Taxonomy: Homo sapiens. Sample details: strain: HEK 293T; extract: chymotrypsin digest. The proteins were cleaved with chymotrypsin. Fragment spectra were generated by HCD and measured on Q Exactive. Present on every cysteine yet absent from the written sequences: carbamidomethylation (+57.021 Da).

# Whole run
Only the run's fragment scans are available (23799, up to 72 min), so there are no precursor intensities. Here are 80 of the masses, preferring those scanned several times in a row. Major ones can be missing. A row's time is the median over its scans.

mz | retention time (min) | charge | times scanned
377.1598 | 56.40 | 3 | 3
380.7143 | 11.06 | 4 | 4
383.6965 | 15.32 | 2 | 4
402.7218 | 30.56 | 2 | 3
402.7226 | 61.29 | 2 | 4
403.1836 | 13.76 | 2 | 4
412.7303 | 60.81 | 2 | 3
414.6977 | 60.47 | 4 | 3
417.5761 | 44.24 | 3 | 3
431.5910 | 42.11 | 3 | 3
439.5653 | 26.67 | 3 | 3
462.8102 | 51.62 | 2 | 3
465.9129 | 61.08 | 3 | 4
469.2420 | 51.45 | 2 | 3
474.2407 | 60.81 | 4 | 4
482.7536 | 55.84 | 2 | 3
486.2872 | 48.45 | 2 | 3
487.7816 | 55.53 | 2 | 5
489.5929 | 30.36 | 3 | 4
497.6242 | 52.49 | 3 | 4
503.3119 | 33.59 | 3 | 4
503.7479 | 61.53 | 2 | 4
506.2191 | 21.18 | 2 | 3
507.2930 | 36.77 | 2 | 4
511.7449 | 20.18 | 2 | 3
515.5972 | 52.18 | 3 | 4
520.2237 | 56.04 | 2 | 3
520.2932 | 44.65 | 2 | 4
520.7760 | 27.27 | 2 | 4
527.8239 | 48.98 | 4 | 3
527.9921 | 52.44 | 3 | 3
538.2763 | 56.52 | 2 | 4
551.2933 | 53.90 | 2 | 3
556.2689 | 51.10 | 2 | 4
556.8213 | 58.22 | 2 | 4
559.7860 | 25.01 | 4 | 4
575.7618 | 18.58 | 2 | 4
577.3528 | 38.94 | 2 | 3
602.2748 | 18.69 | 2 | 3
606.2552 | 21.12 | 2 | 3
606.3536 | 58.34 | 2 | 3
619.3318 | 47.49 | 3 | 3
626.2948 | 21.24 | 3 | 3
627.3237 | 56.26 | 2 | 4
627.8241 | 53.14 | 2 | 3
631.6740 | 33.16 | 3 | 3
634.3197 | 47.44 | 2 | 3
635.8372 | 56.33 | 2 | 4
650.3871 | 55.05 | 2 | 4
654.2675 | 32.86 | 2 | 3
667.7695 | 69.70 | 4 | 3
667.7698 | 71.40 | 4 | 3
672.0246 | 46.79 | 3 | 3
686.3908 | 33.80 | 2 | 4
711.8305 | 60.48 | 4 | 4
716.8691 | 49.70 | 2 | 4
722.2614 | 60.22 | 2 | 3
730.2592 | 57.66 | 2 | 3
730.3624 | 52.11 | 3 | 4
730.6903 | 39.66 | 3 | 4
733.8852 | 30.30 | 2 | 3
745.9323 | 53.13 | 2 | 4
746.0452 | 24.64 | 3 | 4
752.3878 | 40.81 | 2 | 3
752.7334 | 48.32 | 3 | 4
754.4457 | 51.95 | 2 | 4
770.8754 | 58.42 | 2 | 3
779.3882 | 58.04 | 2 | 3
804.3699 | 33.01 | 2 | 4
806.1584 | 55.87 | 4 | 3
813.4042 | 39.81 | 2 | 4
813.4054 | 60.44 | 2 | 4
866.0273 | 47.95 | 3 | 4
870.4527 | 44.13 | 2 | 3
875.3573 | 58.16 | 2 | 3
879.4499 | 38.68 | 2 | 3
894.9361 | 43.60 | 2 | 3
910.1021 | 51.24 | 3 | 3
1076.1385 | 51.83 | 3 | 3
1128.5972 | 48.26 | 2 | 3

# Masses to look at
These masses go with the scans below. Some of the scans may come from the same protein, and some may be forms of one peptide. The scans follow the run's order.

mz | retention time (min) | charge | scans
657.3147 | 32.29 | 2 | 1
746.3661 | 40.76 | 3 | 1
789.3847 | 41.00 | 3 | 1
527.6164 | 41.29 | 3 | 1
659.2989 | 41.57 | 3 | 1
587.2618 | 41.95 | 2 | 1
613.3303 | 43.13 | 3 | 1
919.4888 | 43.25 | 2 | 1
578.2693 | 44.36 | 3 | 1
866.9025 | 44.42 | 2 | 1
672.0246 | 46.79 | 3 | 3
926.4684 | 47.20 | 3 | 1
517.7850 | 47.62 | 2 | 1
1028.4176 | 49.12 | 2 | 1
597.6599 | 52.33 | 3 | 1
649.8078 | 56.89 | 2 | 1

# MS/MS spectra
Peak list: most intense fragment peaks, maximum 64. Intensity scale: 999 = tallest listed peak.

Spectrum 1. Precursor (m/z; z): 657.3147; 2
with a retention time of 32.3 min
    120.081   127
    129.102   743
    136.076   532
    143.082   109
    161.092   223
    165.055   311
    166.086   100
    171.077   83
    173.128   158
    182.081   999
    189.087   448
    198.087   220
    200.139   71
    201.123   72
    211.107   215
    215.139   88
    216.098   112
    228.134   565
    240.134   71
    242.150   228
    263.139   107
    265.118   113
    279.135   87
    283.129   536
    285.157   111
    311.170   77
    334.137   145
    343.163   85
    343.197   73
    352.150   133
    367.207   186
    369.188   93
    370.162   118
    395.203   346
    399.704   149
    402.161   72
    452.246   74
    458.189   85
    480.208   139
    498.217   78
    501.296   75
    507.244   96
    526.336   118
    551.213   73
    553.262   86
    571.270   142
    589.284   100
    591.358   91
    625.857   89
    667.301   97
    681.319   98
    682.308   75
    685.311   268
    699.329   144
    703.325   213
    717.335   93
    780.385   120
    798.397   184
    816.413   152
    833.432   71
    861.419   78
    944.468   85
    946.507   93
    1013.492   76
Ions assigned: 136.076 is Imm-Y | 161.092 is internal-ST-CO | 171.077 is internal-ST-H2O | 182.081 is y1 | 189.087 is internal-ST | 198.087 is internal-QS-H2O | 200.139 is a2 | 211.107 is b2-NH3 | 215.139 is internal-TL | 216.098 is internal-QS | 228.134 is b2 | 242.150 is internal-LQ | 265.118 is y2-H2O | 283.129 is y2 | 285.157 is b3 | 343.197 is internal-TLQ | 352.150 is y3-H2O | 370.162 is y3 | 402.161 is internal-QGSE | 480.208 is y4-H2O | 498.217 is y4 | 685.311 is b7-H2O | 703.325 is b7 | 798.397 is b8-H2O | 816.413 is b8 | 944.468 is b9 | 1013.492 is b10-H2O
Possible sequences:
  VQGSETTLQSTY	firm

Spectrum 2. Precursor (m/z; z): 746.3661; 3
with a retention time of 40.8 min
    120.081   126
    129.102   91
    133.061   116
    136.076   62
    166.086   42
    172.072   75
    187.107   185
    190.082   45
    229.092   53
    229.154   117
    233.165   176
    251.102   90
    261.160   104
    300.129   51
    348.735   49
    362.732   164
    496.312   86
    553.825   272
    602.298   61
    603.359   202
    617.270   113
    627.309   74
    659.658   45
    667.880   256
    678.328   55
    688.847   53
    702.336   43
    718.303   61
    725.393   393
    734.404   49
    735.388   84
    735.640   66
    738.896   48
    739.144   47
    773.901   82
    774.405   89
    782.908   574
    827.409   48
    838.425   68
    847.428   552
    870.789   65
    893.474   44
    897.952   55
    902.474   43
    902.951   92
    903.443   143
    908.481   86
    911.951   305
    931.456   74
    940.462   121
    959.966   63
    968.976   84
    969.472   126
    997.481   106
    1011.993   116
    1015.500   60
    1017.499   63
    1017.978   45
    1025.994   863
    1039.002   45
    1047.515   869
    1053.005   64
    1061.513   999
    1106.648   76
Ions assigned: 172.072 is internal-GGG | 187.107 is y2 | 229.092 is internal-GGGG | 362.732 is b6++ | 496.312 is b9++ | 553.825 is b10++ | 603.359 is b11++ | 667.880 is b12++ | 725.393 is b13++ | 773.901 is b14-H2O++ | 774.405 is b14-H2O++ 13C | 782.908 is b14++ | 838.425 is b15-H2O++ | 847.428 is b15++ | 902.951 is b16-H2O++ | 903.443 is b16-NH3++ | 911.951 is b16++ | 931.456 is b17-H2O++ | 940.462 is b17++ | 959.966 is b18-H2O++ | 968.976 is b18++ | 969.472 is b18++ 13C | 997.481 is b19++ | 1025.994 is b20++ | 1053.005 is b21-NH3++ | 1061.513 is b21++ | 1106.648 is b10
Possible sequences:
  RQIRGIPGLDVEDDEEGGGGAP	firm

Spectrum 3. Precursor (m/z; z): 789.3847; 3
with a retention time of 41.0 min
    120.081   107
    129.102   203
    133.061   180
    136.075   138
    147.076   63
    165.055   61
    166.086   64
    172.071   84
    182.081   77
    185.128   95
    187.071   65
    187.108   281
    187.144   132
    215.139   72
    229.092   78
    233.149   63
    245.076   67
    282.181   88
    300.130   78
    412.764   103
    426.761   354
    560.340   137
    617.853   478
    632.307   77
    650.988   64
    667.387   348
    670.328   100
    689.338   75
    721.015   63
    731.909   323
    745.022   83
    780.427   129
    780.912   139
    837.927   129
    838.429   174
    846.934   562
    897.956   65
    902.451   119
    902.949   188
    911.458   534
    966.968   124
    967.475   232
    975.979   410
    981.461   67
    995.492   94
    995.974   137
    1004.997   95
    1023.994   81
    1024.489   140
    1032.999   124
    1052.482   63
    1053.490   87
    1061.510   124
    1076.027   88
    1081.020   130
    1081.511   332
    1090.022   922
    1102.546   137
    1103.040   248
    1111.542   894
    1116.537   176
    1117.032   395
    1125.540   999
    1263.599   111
Ions assigned: 172.071 is internal-GGG | 187.071 is internal-EG | 187.108 is y2 | 229.092 is internal-GGGG | 245.076 is internal-ED | 426.761 is b7++ | 560.340 is b10++ | 617.853 is b11++ | 667.387 is b12++ | 731.909 is b13++ | 780.912 is b14-NH3++ | 837.927 is b15-H2O++ | 838.429 is b15-NH3++ | 846.934 is b15++ | 902.451 is b16-H2O++ | 902.949 is b16-NH3++ | 911.458 is b16++ | 966.968 is b17-H2O++ | 967.475 is b17-H2O++ 13C | 975.979 is b17++ | 995.492 is b18-H2O++ | 995.974 is b18-NH3++ | 1023.994 is b19-H2O++ | 1024.489 is b19-NH3++ | 1032.999 is b19++ | 1061.510 is b20++ | 1081.020 is b21-H2O++ | 1081.511 is b21-NH3++ | 1090.022 is b21++ | 1116.537 is b22-H2O++ | 1117.032 is b22-NH3++ | 1125.540 is b22++
Possible sequences:
  QRQIRGIPGLDVEDDEEGGGGAP via the M+1 peak	firm

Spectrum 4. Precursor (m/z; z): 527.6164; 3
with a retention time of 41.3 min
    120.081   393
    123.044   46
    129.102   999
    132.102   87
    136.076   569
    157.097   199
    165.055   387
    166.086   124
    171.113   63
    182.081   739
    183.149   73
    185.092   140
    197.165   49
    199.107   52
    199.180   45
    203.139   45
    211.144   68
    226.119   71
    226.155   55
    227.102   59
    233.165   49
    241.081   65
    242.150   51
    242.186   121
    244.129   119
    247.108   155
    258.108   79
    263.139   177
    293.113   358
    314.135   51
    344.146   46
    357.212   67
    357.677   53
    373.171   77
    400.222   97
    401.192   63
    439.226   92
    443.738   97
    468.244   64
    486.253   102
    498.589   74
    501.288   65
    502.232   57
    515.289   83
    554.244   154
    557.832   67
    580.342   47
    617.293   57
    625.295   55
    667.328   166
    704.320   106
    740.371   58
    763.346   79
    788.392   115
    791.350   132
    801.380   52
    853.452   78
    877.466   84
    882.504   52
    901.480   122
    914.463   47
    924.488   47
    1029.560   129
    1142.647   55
Ions assigned: 120.081 is Imm-F | 136.076 is Imm-Y | 182.081 is y1 | 242.186 is b2 | 293.113 is y2-H2O | 515.289 is b9++ | 882.504 is b8 | 1029.560 is b9 | 1142.647 is b10
Possible sequences:
  KLPKQTADFLQEY	good

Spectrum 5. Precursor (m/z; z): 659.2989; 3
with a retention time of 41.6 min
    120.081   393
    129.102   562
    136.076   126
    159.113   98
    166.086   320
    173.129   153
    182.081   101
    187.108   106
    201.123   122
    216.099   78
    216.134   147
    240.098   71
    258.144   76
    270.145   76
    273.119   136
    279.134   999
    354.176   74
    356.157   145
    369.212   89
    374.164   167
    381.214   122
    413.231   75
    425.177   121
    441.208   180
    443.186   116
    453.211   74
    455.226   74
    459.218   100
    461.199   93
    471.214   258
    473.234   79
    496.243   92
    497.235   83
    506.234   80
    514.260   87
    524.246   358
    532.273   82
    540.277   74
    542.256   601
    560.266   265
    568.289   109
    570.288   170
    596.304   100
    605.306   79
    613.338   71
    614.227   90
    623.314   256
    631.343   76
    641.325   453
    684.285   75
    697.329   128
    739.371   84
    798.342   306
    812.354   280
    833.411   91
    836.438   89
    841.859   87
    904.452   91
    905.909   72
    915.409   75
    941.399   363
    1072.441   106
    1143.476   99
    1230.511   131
Ions assigned: 120.081 is Imm-F | 136.076 is Imm-Y | 166.086 is y1 | 381.214 is y3 | 453.211 is internal-SHLD | 496.243 is y4 | 568.289 is b4 | 684.285 is b11++ | 697.329 is b5 | 798.342 is b13++ | 812.354 is b6 | 833.411 is y7 | 841.859 is b14++ | 904.452 is y8 | 905.909 is b15++ | 941.399 is b7 | 1072.441 is b8 | 1143.476 is b9 | 1230.511 is b10
Possible sequences:
  RTFYEDEMASHLDSKF	firm

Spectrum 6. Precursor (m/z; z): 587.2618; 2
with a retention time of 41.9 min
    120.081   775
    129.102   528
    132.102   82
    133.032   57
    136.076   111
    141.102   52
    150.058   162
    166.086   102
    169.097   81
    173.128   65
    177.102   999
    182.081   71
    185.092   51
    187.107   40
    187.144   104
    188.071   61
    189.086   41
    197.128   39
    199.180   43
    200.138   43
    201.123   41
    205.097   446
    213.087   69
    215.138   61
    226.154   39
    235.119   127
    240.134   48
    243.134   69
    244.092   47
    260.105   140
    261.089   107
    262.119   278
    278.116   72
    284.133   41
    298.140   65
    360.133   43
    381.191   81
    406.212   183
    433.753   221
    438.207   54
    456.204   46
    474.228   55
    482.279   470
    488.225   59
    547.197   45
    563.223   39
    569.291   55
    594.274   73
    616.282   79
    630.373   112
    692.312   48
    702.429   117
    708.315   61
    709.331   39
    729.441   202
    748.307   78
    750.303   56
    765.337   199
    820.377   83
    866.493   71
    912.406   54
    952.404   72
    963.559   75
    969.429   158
Ions assigned: 120.081 is Imm-F | 150.058 is y1 | 177.102 is a2 | 205.097 is b2 | 260.105 is y2-H2O | 261.089 is y2-NH3 | 262.119 is b3 | 278.116 is y2 | 360.133 is internal-GNGM | 406.212 is y3 | 563.223 is b6-NH3 | 594.274 is y5 | 708.315 is y6 | 748.307 is y7-NH3 | 750.303 is b8-H2O | 765.337 is y7 | 912.406 is y8 | 952.404 is y9-NH3 | 969.429 is y9
Possible sequences:
  GFGFGNGMKQM	firm

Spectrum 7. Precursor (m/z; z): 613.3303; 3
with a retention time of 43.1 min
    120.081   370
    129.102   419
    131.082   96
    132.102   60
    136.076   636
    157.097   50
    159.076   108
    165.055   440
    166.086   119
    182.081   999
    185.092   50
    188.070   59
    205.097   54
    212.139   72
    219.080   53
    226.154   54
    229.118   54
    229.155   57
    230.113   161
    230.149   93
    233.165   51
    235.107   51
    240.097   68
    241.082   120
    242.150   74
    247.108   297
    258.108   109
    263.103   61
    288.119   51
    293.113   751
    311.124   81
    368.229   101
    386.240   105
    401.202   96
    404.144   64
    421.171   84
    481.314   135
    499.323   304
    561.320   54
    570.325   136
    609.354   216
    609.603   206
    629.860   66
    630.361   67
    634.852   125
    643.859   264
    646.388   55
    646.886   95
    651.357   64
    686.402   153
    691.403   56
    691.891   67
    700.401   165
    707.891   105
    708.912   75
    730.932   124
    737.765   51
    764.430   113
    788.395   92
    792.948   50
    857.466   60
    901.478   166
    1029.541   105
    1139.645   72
Relative to scan 4, this peptide measures about 257.14 Da heavier. The peaks in common include scan 4's y1. Shifted by that mass, divided by the ion's charge: that scan's b2 to 499.323 (b5 here), b8 to 1139.645 (b11 here), b9++ to 643.859 (b12++ here).
Ions assigned: 120.081 is Imm-F | 129.102 is a2 | 131.082 is internal-GT-CO | 136.076 is Imm-Y | 157.097 is b2 | 159.076 is internal-GT | 182.081 is y1 | 226.154 is internal-PK | 230.113 is internal-QT | 230.149 is a3 | 235.107 is internal-DF-CO | 240.097 is internal-QE-H2O | 242.150 is internal-LQ | 258.108 is internal-QE | 263.103 is internal-DF | 288.119 is internal-TAD | 293.113 is y2-H2O | 311.124 is y2 | 368.229 is b4-H2O | 386.240 is b4 | 421.171 is y3-H2O | 481.314 is b5-H2O | 499.323 is b5 | 561.320 is b11-H2O++ | 570.325 is b11++ | 634.852 is b12-H2O++ | 643.859 is b12++ | 691.891 is b13-NH3++ | 700.401 is b13++ | 764.430 is b14++ | 1139.645 is b11
Possible sequences:
  VGTKLPKQTADFLQEY	firm

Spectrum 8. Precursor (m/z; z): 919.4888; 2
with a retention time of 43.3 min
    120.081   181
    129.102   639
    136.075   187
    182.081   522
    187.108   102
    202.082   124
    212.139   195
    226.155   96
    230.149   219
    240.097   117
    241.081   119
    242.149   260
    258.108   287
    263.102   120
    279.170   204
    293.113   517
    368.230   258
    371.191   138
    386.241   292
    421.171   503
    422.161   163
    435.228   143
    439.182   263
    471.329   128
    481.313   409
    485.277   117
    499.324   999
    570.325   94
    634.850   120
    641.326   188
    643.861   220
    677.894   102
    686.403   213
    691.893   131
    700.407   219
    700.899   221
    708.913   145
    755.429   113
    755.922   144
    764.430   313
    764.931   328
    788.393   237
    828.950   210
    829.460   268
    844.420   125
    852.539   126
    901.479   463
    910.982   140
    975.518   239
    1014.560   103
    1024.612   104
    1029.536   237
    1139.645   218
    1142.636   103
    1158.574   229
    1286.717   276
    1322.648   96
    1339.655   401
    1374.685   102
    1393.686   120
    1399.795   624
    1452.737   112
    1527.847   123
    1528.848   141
Same neutral mass as scan 7, in a different charge state and at about the same time. Recurring here: that scan's b4, b5, b11, b11++, b12++, b13++, b14++ and y1.
Ions assigned: 120.081 is Imm-F | 129.102 is a2 | 136.075 is Imm-Y | 182.081 is y1 | 226.155 is internal-PK | 230.149 is a3 | 240.097 is internal-QE-H2O | 242.149 is internal-LQ | 258.108 is internal-QE | 263.102 is internal-DF | 293.113 is y2-H2O | 368.230 is b4-H2O | 371.191 is internal-LQE | 386.241 is b4 | 421.171 is y3-H2O | 422.161 is y3-NH3 | 439.182 is y3 | 471.329 is a5 | 481.313 is b5-H2O | 499.324 is b5 | 570.325 is b11++ | 634.850 is b12-H2O++ | 641.326 is internal-PKQTAD | 643.861 is b12++ | 691.893 is b13-NH3++ | 700.407 is b13++ | 755.429 is b14-H2O++ | 755.922 is b14-NH3++ | 764.430 is b14++ | 764.931 is b14++ 13C | 828.950 is b15++ | 852.539 is b8 | 910.982 is precursor-NH3++ | 1024.612 is b10 | 1139.645 is b11 | 1286.717 is b12 | 1339.655 is y11 | 1399.795 is b13 | 1452.737 is y12 | 1527.847 is b14 | 1528.848 is b14 13C
Possible sequences:
  VGTKLPKQTADFLQEY	firm

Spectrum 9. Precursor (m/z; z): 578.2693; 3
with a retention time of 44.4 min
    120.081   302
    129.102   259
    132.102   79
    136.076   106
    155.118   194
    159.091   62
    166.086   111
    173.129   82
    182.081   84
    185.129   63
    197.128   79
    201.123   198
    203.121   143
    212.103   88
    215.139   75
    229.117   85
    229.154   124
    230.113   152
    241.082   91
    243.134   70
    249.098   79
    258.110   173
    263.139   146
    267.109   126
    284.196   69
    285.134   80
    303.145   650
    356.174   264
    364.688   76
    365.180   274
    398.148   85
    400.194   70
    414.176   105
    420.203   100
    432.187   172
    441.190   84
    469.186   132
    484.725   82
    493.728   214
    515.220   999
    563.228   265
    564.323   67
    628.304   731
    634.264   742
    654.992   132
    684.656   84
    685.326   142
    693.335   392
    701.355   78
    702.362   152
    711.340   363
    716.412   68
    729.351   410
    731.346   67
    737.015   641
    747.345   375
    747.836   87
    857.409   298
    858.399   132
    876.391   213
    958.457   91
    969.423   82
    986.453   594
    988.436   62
Ions assigned: 120.081 is Imm-F | 166.086 is y1 | 185.129 is internal-IA | 197.128 is internal-LT-H2O | 201.123 is internal-DL-CO | 212.103 is internal-TQ-H2O | 215.139 is internal-LT | 229.117 is internal-DL | 230.113 is internal-TQ | 243.134 is internal-EI | 249.098 is internal-EH-H2O | 258.110 is internal-QE | 267.109 is internal-EH | 285.134 is y2-H2O | 303.145 is y2 | 356.174 is b6-H2O++ | 365.180 is b6++ | 398.148 is internal-MEH | 400.194 is b3 | 414.176 is y3-H2O | 420.203 is b7-H2O++ | 432.187 is y3 | 469.186 is internal-AMEH | 484.725 is b8-H2O++ | 493.728 is b8++ | 515.220 is b4 | 563.228 is y4 | 628.304 is b5 | 634.264 is y5 | 701.355 is a6 | 711.340 is b6-H2O | 729.351 is b6 | 747.345 is y6 | 857.409 is b7 | 876.391 is y7 | 958.457 is a8 | 969.423 is b8-NH3 | 986.453 is b8
Possible sequences:
  RDQDLTQEIAMEHF	firm

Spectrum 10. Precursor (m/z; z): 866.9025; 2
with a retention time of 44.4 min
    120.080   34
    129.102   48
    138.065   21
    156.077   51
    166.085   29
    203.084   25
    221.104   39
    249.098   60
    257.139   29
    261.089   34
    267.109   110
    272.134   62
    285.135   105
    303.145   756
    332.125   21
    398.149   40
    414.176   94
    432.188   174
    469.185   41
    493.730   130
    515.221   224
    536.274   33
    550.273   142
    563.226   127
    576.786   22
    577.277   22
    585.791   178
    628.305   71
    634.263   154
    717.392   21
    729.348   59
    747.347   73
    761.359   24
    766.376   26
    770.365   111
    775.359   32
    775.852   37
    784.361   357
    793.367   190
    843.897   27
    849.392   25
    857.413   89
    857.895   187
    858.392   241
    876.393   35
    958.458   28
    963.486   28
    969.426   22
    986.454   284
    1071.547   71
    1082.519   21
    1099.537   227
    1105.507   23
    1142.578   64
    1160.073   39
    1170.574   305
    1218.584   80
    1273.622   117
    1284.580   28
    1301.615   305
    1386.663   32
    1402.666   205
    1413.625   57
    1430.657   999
The same neutral mass as scan 9, in a different charge state and at about the same time. Shared peaks include scan 9's b8++, y1, y2, y3, y4, y5, y6 and y7.
Ions assigned: 120.080 is Imm-F | 166.085 is y1 | 203.084 is internal-AM | 249.098 is internal-EH-H2O | 261.089 is internal-ME | 267.109 is internal-EH | 272.134 is b2 | 285.135 is y2-H2O | 303.145 is y2 | 332.125 is internal-AME | 398.149 is internal-MEH | 414.176 is y3-H2O | 432.188 is y3 | 469.185 is internal-AMEH | 493.730 is b8++ | 515.221 is b4 | 550.273 is b9++ | 563.226 is y4 | 576.786 is b10-H2O++ | 577.277 is b10-NH3++ | 585.791 is b10++ | 628.305 is b5 | 634.263 is y5 | 729.348 is b6 | 747.347 is y6 | 775.359 is b13-H2O++ | 775.852 is b13-NH3++ | 784.361 is b13++ | 857.413 is b7 | 857.895 is precursor-H2O++ | 858.392 is precursor-NH3++ | 876.393 is y7 | 958.458 is a8 | 969.426 is b8-NH3 | 986.454 is b8 | 1071.547 is a9 | 1082.519 is b9-NH3 | 1099.537 is b9 | 1105.507 is y9 | 1142.578 is a10 | 1170.574 is b10 | 1218.584 is y10 | 1273.622 is a11 | 1284.580 is b11-NH3 | 1301.615 is b11 | 1402.666 is a12 | 1413.625 is b12-NH3 | 1430.657 is b12
Possible sequences:
  RDQDLTQEIAMEHF	firm

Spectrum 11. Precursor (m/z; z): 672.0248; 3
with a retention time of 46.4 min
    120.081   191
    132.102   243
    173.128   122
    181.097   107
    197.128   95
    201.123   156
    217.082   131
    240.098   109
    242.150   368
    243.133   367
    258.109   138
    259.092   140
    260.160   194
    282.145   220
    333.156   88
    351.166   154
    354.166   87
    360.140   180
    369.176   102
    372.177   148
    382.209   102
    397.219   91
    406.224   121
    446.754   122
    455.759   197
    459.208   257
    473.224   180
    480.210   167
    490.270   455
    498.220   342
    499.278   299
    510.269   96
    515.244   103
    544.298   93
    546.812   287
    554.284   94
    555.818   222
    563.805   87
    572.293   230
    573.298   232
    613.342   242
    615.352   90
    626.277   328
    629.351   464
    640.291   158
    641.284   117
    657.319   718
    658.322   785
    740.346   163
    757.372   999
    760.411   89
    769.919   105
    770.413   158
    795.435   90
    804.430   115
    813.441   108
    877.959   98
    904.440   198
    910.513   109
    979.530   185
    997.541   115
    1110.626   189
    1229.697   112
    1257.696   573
Ions assigned: no ion series assigned
Possible sequences: no peptide assigned

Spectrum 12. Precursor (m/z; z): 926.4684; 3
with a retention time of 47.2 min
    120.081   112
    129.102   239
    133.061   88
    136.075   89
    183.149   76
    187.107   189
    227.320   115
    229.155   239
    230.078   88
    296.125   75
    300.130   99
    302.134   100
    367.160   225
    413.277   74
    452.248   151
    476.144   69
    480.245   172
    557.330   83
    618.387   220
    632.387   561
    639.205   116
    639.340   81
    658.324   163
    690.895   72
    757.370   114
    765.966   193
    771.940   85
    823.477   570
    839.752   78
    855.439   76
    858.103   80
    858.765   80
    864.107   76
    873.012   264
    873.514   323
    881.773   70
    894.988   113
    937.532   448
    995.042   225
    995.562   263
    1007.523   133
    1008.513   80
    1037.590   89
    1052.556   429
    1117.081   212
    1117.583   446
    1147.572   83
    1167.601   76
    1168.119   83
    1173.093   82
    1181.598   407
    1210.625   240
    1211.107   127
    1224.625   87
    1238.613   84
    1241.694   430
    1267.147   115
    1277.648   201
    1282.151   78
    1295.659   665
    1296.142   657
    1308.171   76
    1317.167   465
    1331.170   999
Ions assigned: 187.107 is y2 | 632.387 is b12++ | 765.966 is b15++ | 823.477 is b16++ | 873.012 is b17++ | 873.514 is b17++ 13C | 937.532 is b18++ | 995.042 is b19++ | 1052.556 is b20++ | 1117.081 is b21++ | 1117.583 is b21++ 13C | 1173.093 is b22-NH3++ | 1181.598 is b22++ | 1238.613 is b24++ | 1267.147 is b25++ | 1295.659 is b26++ | 1331.170 is b27++
Possible sequences:
  LGGALQRQIRGIPGLDVEDDEEGGGGAP via the M+1 peak	good

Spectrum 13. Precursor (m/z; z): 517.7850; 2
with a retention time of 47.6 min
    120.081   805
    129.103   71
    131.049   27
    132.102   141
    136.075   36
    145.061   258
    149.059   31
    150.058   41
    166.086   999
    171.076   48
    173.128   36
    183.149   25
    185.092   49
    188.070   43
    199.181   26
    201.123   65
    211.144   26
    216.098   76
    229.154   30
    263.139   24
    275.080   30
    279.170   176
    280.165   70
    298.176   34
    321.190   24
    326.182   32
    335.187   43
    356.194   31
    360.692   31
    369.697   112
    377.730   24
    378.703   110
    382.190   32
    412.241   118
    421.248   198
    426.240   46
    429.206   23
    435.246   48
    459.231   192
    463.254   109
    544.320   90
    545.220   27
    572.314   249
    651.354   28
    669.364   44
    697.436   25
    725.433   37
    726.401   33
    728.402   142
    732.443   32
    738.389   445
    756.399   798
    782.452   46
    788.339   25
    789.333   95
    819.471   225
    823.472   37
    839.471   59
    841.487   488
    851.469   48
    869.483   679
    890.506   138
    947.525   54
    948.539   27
Ions assigned: 120.081 is Imm-F | 145.061 is b2 | 166.086 is y1 | 173.128 is internal-SL-CO | 183.149 is internal-LP-CO | 185.092 is internal-PS | 201.123 is internal-SL | 211.144 is internal-LP | 216.098 is b3 | 279.170 is y2 | 280.165 is internal-LPS-H2O | 298.176 is internal-LPS | 326.182 is b7-H2O++ | 335.187 is b7++ | 369.697 is b8-H2O++ | 378.703 is b8++ | 426.240 is b9-H2O++ | 435.246 is b9++ | 459.231 is b5 | 463.254 is y4 | 544.320 is a6 | 572.314 is b6 | 651.354 is b7-H2O | 669.364 is b7 | 728.402 is a8 | 732.443 is y6 | 738.389 is b8-H2O | 756.399 is b8 | 819.471 is y7 | 841.487 is a9 | 851.469 is b9-H2O | 869.483 is b9 | 890.506 is y8 | 947.525 is y9
Possible sequences:
  SGASRLPSLF	firm

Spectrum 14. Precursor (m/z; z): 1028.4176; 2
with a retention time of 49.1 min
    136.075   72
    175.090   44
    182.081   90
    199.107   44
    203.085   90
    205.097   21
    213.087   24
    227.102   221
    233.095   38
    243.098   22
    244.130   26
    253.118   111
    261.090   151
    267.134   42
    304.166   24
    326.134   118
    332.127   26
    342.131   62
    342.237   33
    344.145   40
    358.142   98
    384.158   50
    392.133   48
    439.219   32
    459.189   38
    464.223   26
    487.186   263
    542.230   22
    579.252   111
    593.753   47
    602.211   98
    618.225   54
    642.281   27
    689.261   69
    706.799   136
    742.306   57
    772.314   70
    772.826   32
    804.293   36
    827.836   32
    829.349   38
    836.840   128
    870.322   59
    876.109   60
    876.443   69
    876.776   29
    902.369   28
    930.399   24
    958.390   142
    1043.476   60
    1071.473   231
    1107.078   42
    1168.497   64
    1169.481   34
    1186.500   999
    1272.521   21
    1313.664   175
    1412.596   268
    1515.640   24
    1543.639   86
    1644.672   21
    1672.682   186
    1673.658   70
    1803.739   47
Ions assigned: 136.075 is Imm-Y | 175.090 is internal-MA-CO | 182.081 is y1 | 199.107 is internal-PE-CO | 203.085 is internal-MA | 213.087 is internal-DP | 227.102 is internal-PE | 233.095 is internal-EM-CO | 253.118 is y2 | 261.090 is internal-EM | 332.127 is internal-EMA | 342.131 is internal-DPE | 358.142 is internal-PEM | 384.158 is y3 | 392.133 is internal-MEM | 464.223 is b4 | 487.186 is internal-PEME | 579.252 is b5 | 593.753 is b10++ | 618.225 is internal-PEMEM | 642.281 is b11++ | 689.261 is internal-PEMEMA | 706.799 is b12++ | 742.306 is b6 | 772.314 is b13++ | 827.836 is b14-H2O++ | 829.349 is b7 | 836.840 is b14++ | 902.369 is b15++ | 930.399 is a8 | 958.390 is b8 | 1043.476 is a9 | 1071.473 is b9 | 1168.497 is b10-H2O | 1169.481 is b10-NH3 | 1186.500 is b10 | 1412.596 is b12 | 1515.640 is a13 | 1543.639 is b13 | 1672.682 is b14 | 1803.739 is b15
Possible sequences:
  RSGYDYSELDPEMEMAY	firm

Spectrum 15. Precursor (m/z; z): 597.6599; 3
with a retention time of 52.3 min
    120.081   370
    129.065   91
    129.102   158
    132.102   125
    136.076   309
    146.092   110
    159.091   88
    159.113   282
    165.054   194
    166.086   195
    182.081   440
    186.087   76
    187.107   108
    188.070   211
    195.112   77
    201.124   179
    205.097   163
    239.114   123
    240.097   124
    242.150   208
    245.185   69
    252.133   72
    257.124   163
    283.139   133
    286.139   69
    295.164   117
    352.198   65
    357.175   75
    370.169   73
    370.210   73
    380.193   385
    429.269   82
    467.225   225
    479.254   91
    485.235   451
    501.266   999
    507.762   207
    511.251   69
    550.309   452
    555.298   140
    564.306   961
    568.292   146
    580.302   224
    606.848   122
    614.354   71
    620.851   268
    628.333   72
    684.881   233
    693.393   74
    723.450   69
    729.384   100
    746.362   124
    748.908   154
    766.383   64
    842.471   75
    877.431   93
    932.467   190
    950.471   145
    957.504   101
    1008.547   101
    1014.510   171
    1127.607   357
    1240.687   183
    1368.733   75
Ions assigned: 136.076 is Imm-Y | 182.081 is y1 | 286.139 is internal-LDG | 295.164 is y2 | 370.210 is internal-IQQ | 479.254 is b8++ | 507.762 is b9++ | 555.298 is b10-H2O++ | 564.306 is b10++ | 614.354 is b5 | 620.851 is b11++ | 684.881 is b12++ | 729.384 is b6 | 748.908 is b13++ | 842.471 is b7 | 932.467 is y8-NH3 | 957.504 is b8 | 1014.510 is b9 | 1127.607 is b10 | 1240.687 is b11 | 1368.733 is b12
Possible sequences:
  RKTVEDLDGLIQQIY	firm

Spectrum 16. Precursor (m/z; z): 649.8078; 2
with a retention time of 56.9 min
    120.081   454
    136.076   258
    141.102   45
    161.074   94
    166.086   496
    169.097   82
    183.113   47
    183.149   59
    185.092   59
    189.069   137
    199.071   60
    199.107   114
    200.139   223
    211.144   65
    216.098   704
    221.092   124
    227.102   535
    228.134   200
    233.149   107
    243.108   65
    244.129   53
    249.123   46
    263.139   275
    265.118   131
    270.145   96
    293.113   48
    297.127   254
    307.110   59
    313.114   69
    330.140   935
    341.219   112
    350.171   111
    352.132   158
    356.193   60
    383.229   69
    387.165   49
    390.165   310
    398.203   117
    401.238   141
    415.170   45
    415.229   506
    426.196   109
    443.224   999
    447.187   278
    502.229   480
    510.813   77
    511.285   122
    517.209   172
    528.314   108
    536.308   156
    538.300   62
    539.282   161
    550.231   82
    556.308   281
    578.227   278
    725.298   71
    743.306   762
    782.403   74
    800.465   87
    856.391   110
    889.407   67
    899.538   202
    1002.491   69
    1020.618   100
Ions assigned: 120.081 is Imm-F | 136.076 is Imm-Y | 161.074 is internal-GM-CO | 166.086 is y1 | 183.149 is internal-IP-CO | 189.069 is internal-GM | 199.071 is b2-NH3 | 199.107 is internal-PE-CO | 200.139 is internal-NI-CO | 211.144 is internal-IP | 216.098 is b2 | 221.092 is internal-YG | 227.102 is internal-PE | 228.134 is internal-NI | 243.108 is internal-QN | 265.118 is internal-EY-CO | 293.113 is internal-EY | 297.127 is y2 | 313.114 is b3-NH3 | 330.140 is b3 | 341.219 is internal-NII | 352.132 is internal-YGM | 356.193 is internal-QNI | 390.165 is internal-PEY | 415.229 is a4 | 426.196 is b4-NH3 | 443.224 is b4 | 447.187 is internal-PEYG | 517.209 is y4 | 528.314 is a5 | 538.300 is b5-H2O | 539.282 is b5-NH3 | 556.308 is b5 | 578.227 is internal-PEYGM | 725.298 is y6-H2O | 743.306 is y6 | 782.403 is b7 | 856.391 is y7 | 1002.491 is b9
Possible sequences:
  SQNIIPEYGMF	firm

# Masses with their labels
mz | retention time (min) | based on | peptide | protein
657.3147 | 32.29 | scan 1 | VQGSETTLQSTY | AKAP8L
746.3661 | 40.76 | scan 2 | RQIRGIPGLDVEDDEEGGGGAP | AKAP8L
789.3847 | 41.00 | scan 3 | QRQIRGIPGLDVEDDEEGGGGAP via the M+1 peak | AKAP8L
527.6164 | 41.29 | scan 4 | KLPKQTADFLQEY | AKAP8L
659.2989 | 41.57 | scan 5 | RTFYEDEMASHLDSKF | AKAP8L
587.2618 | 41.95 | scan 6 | GFGFGNGMKQM | AKAP8L
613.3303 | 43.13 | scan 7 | VGTKLPKQTADFLQEY | AKAP8L
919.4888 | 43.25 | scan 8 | VGTKLPKQTADFLQEY | AKAP8L
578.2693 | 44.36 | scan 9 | RDQDLTQEIAMEHF | AKAP8L
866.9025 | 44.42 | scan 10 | RDQDLTQEIAMEHF | AKAP8L
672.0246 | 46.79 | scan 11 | unassigned | -
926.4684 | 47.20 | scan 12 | LGGALQRQIRGIPGLDVEDDEEGGGGAP via the M+1 peak | AKAP8L
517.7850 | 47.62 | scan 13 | SGASRLPSLF | AKAP8L
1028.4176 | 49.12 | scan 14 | RSGYDYSELDPEMEMAY | AKAP8L
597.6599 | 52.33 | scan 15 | RKTVEDLDGLIQQIY | AKAP8L
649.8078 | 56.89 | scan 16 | SQNIIPEYGMF | AKAP8L

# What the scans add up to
- Scans 1, 2, 3, 4, 5, 6, 7, 8, 9, 10, 12, 13, 14, 15 and 16: 13 peptides of A-kinase anchor protein 8-like (AKAP8L, Q9ULX6). These scans cover residues 7-18, 141-157, 213-233, 249-259, 397-412, 420-435, 447-475 and 619-646 of its 646 residues.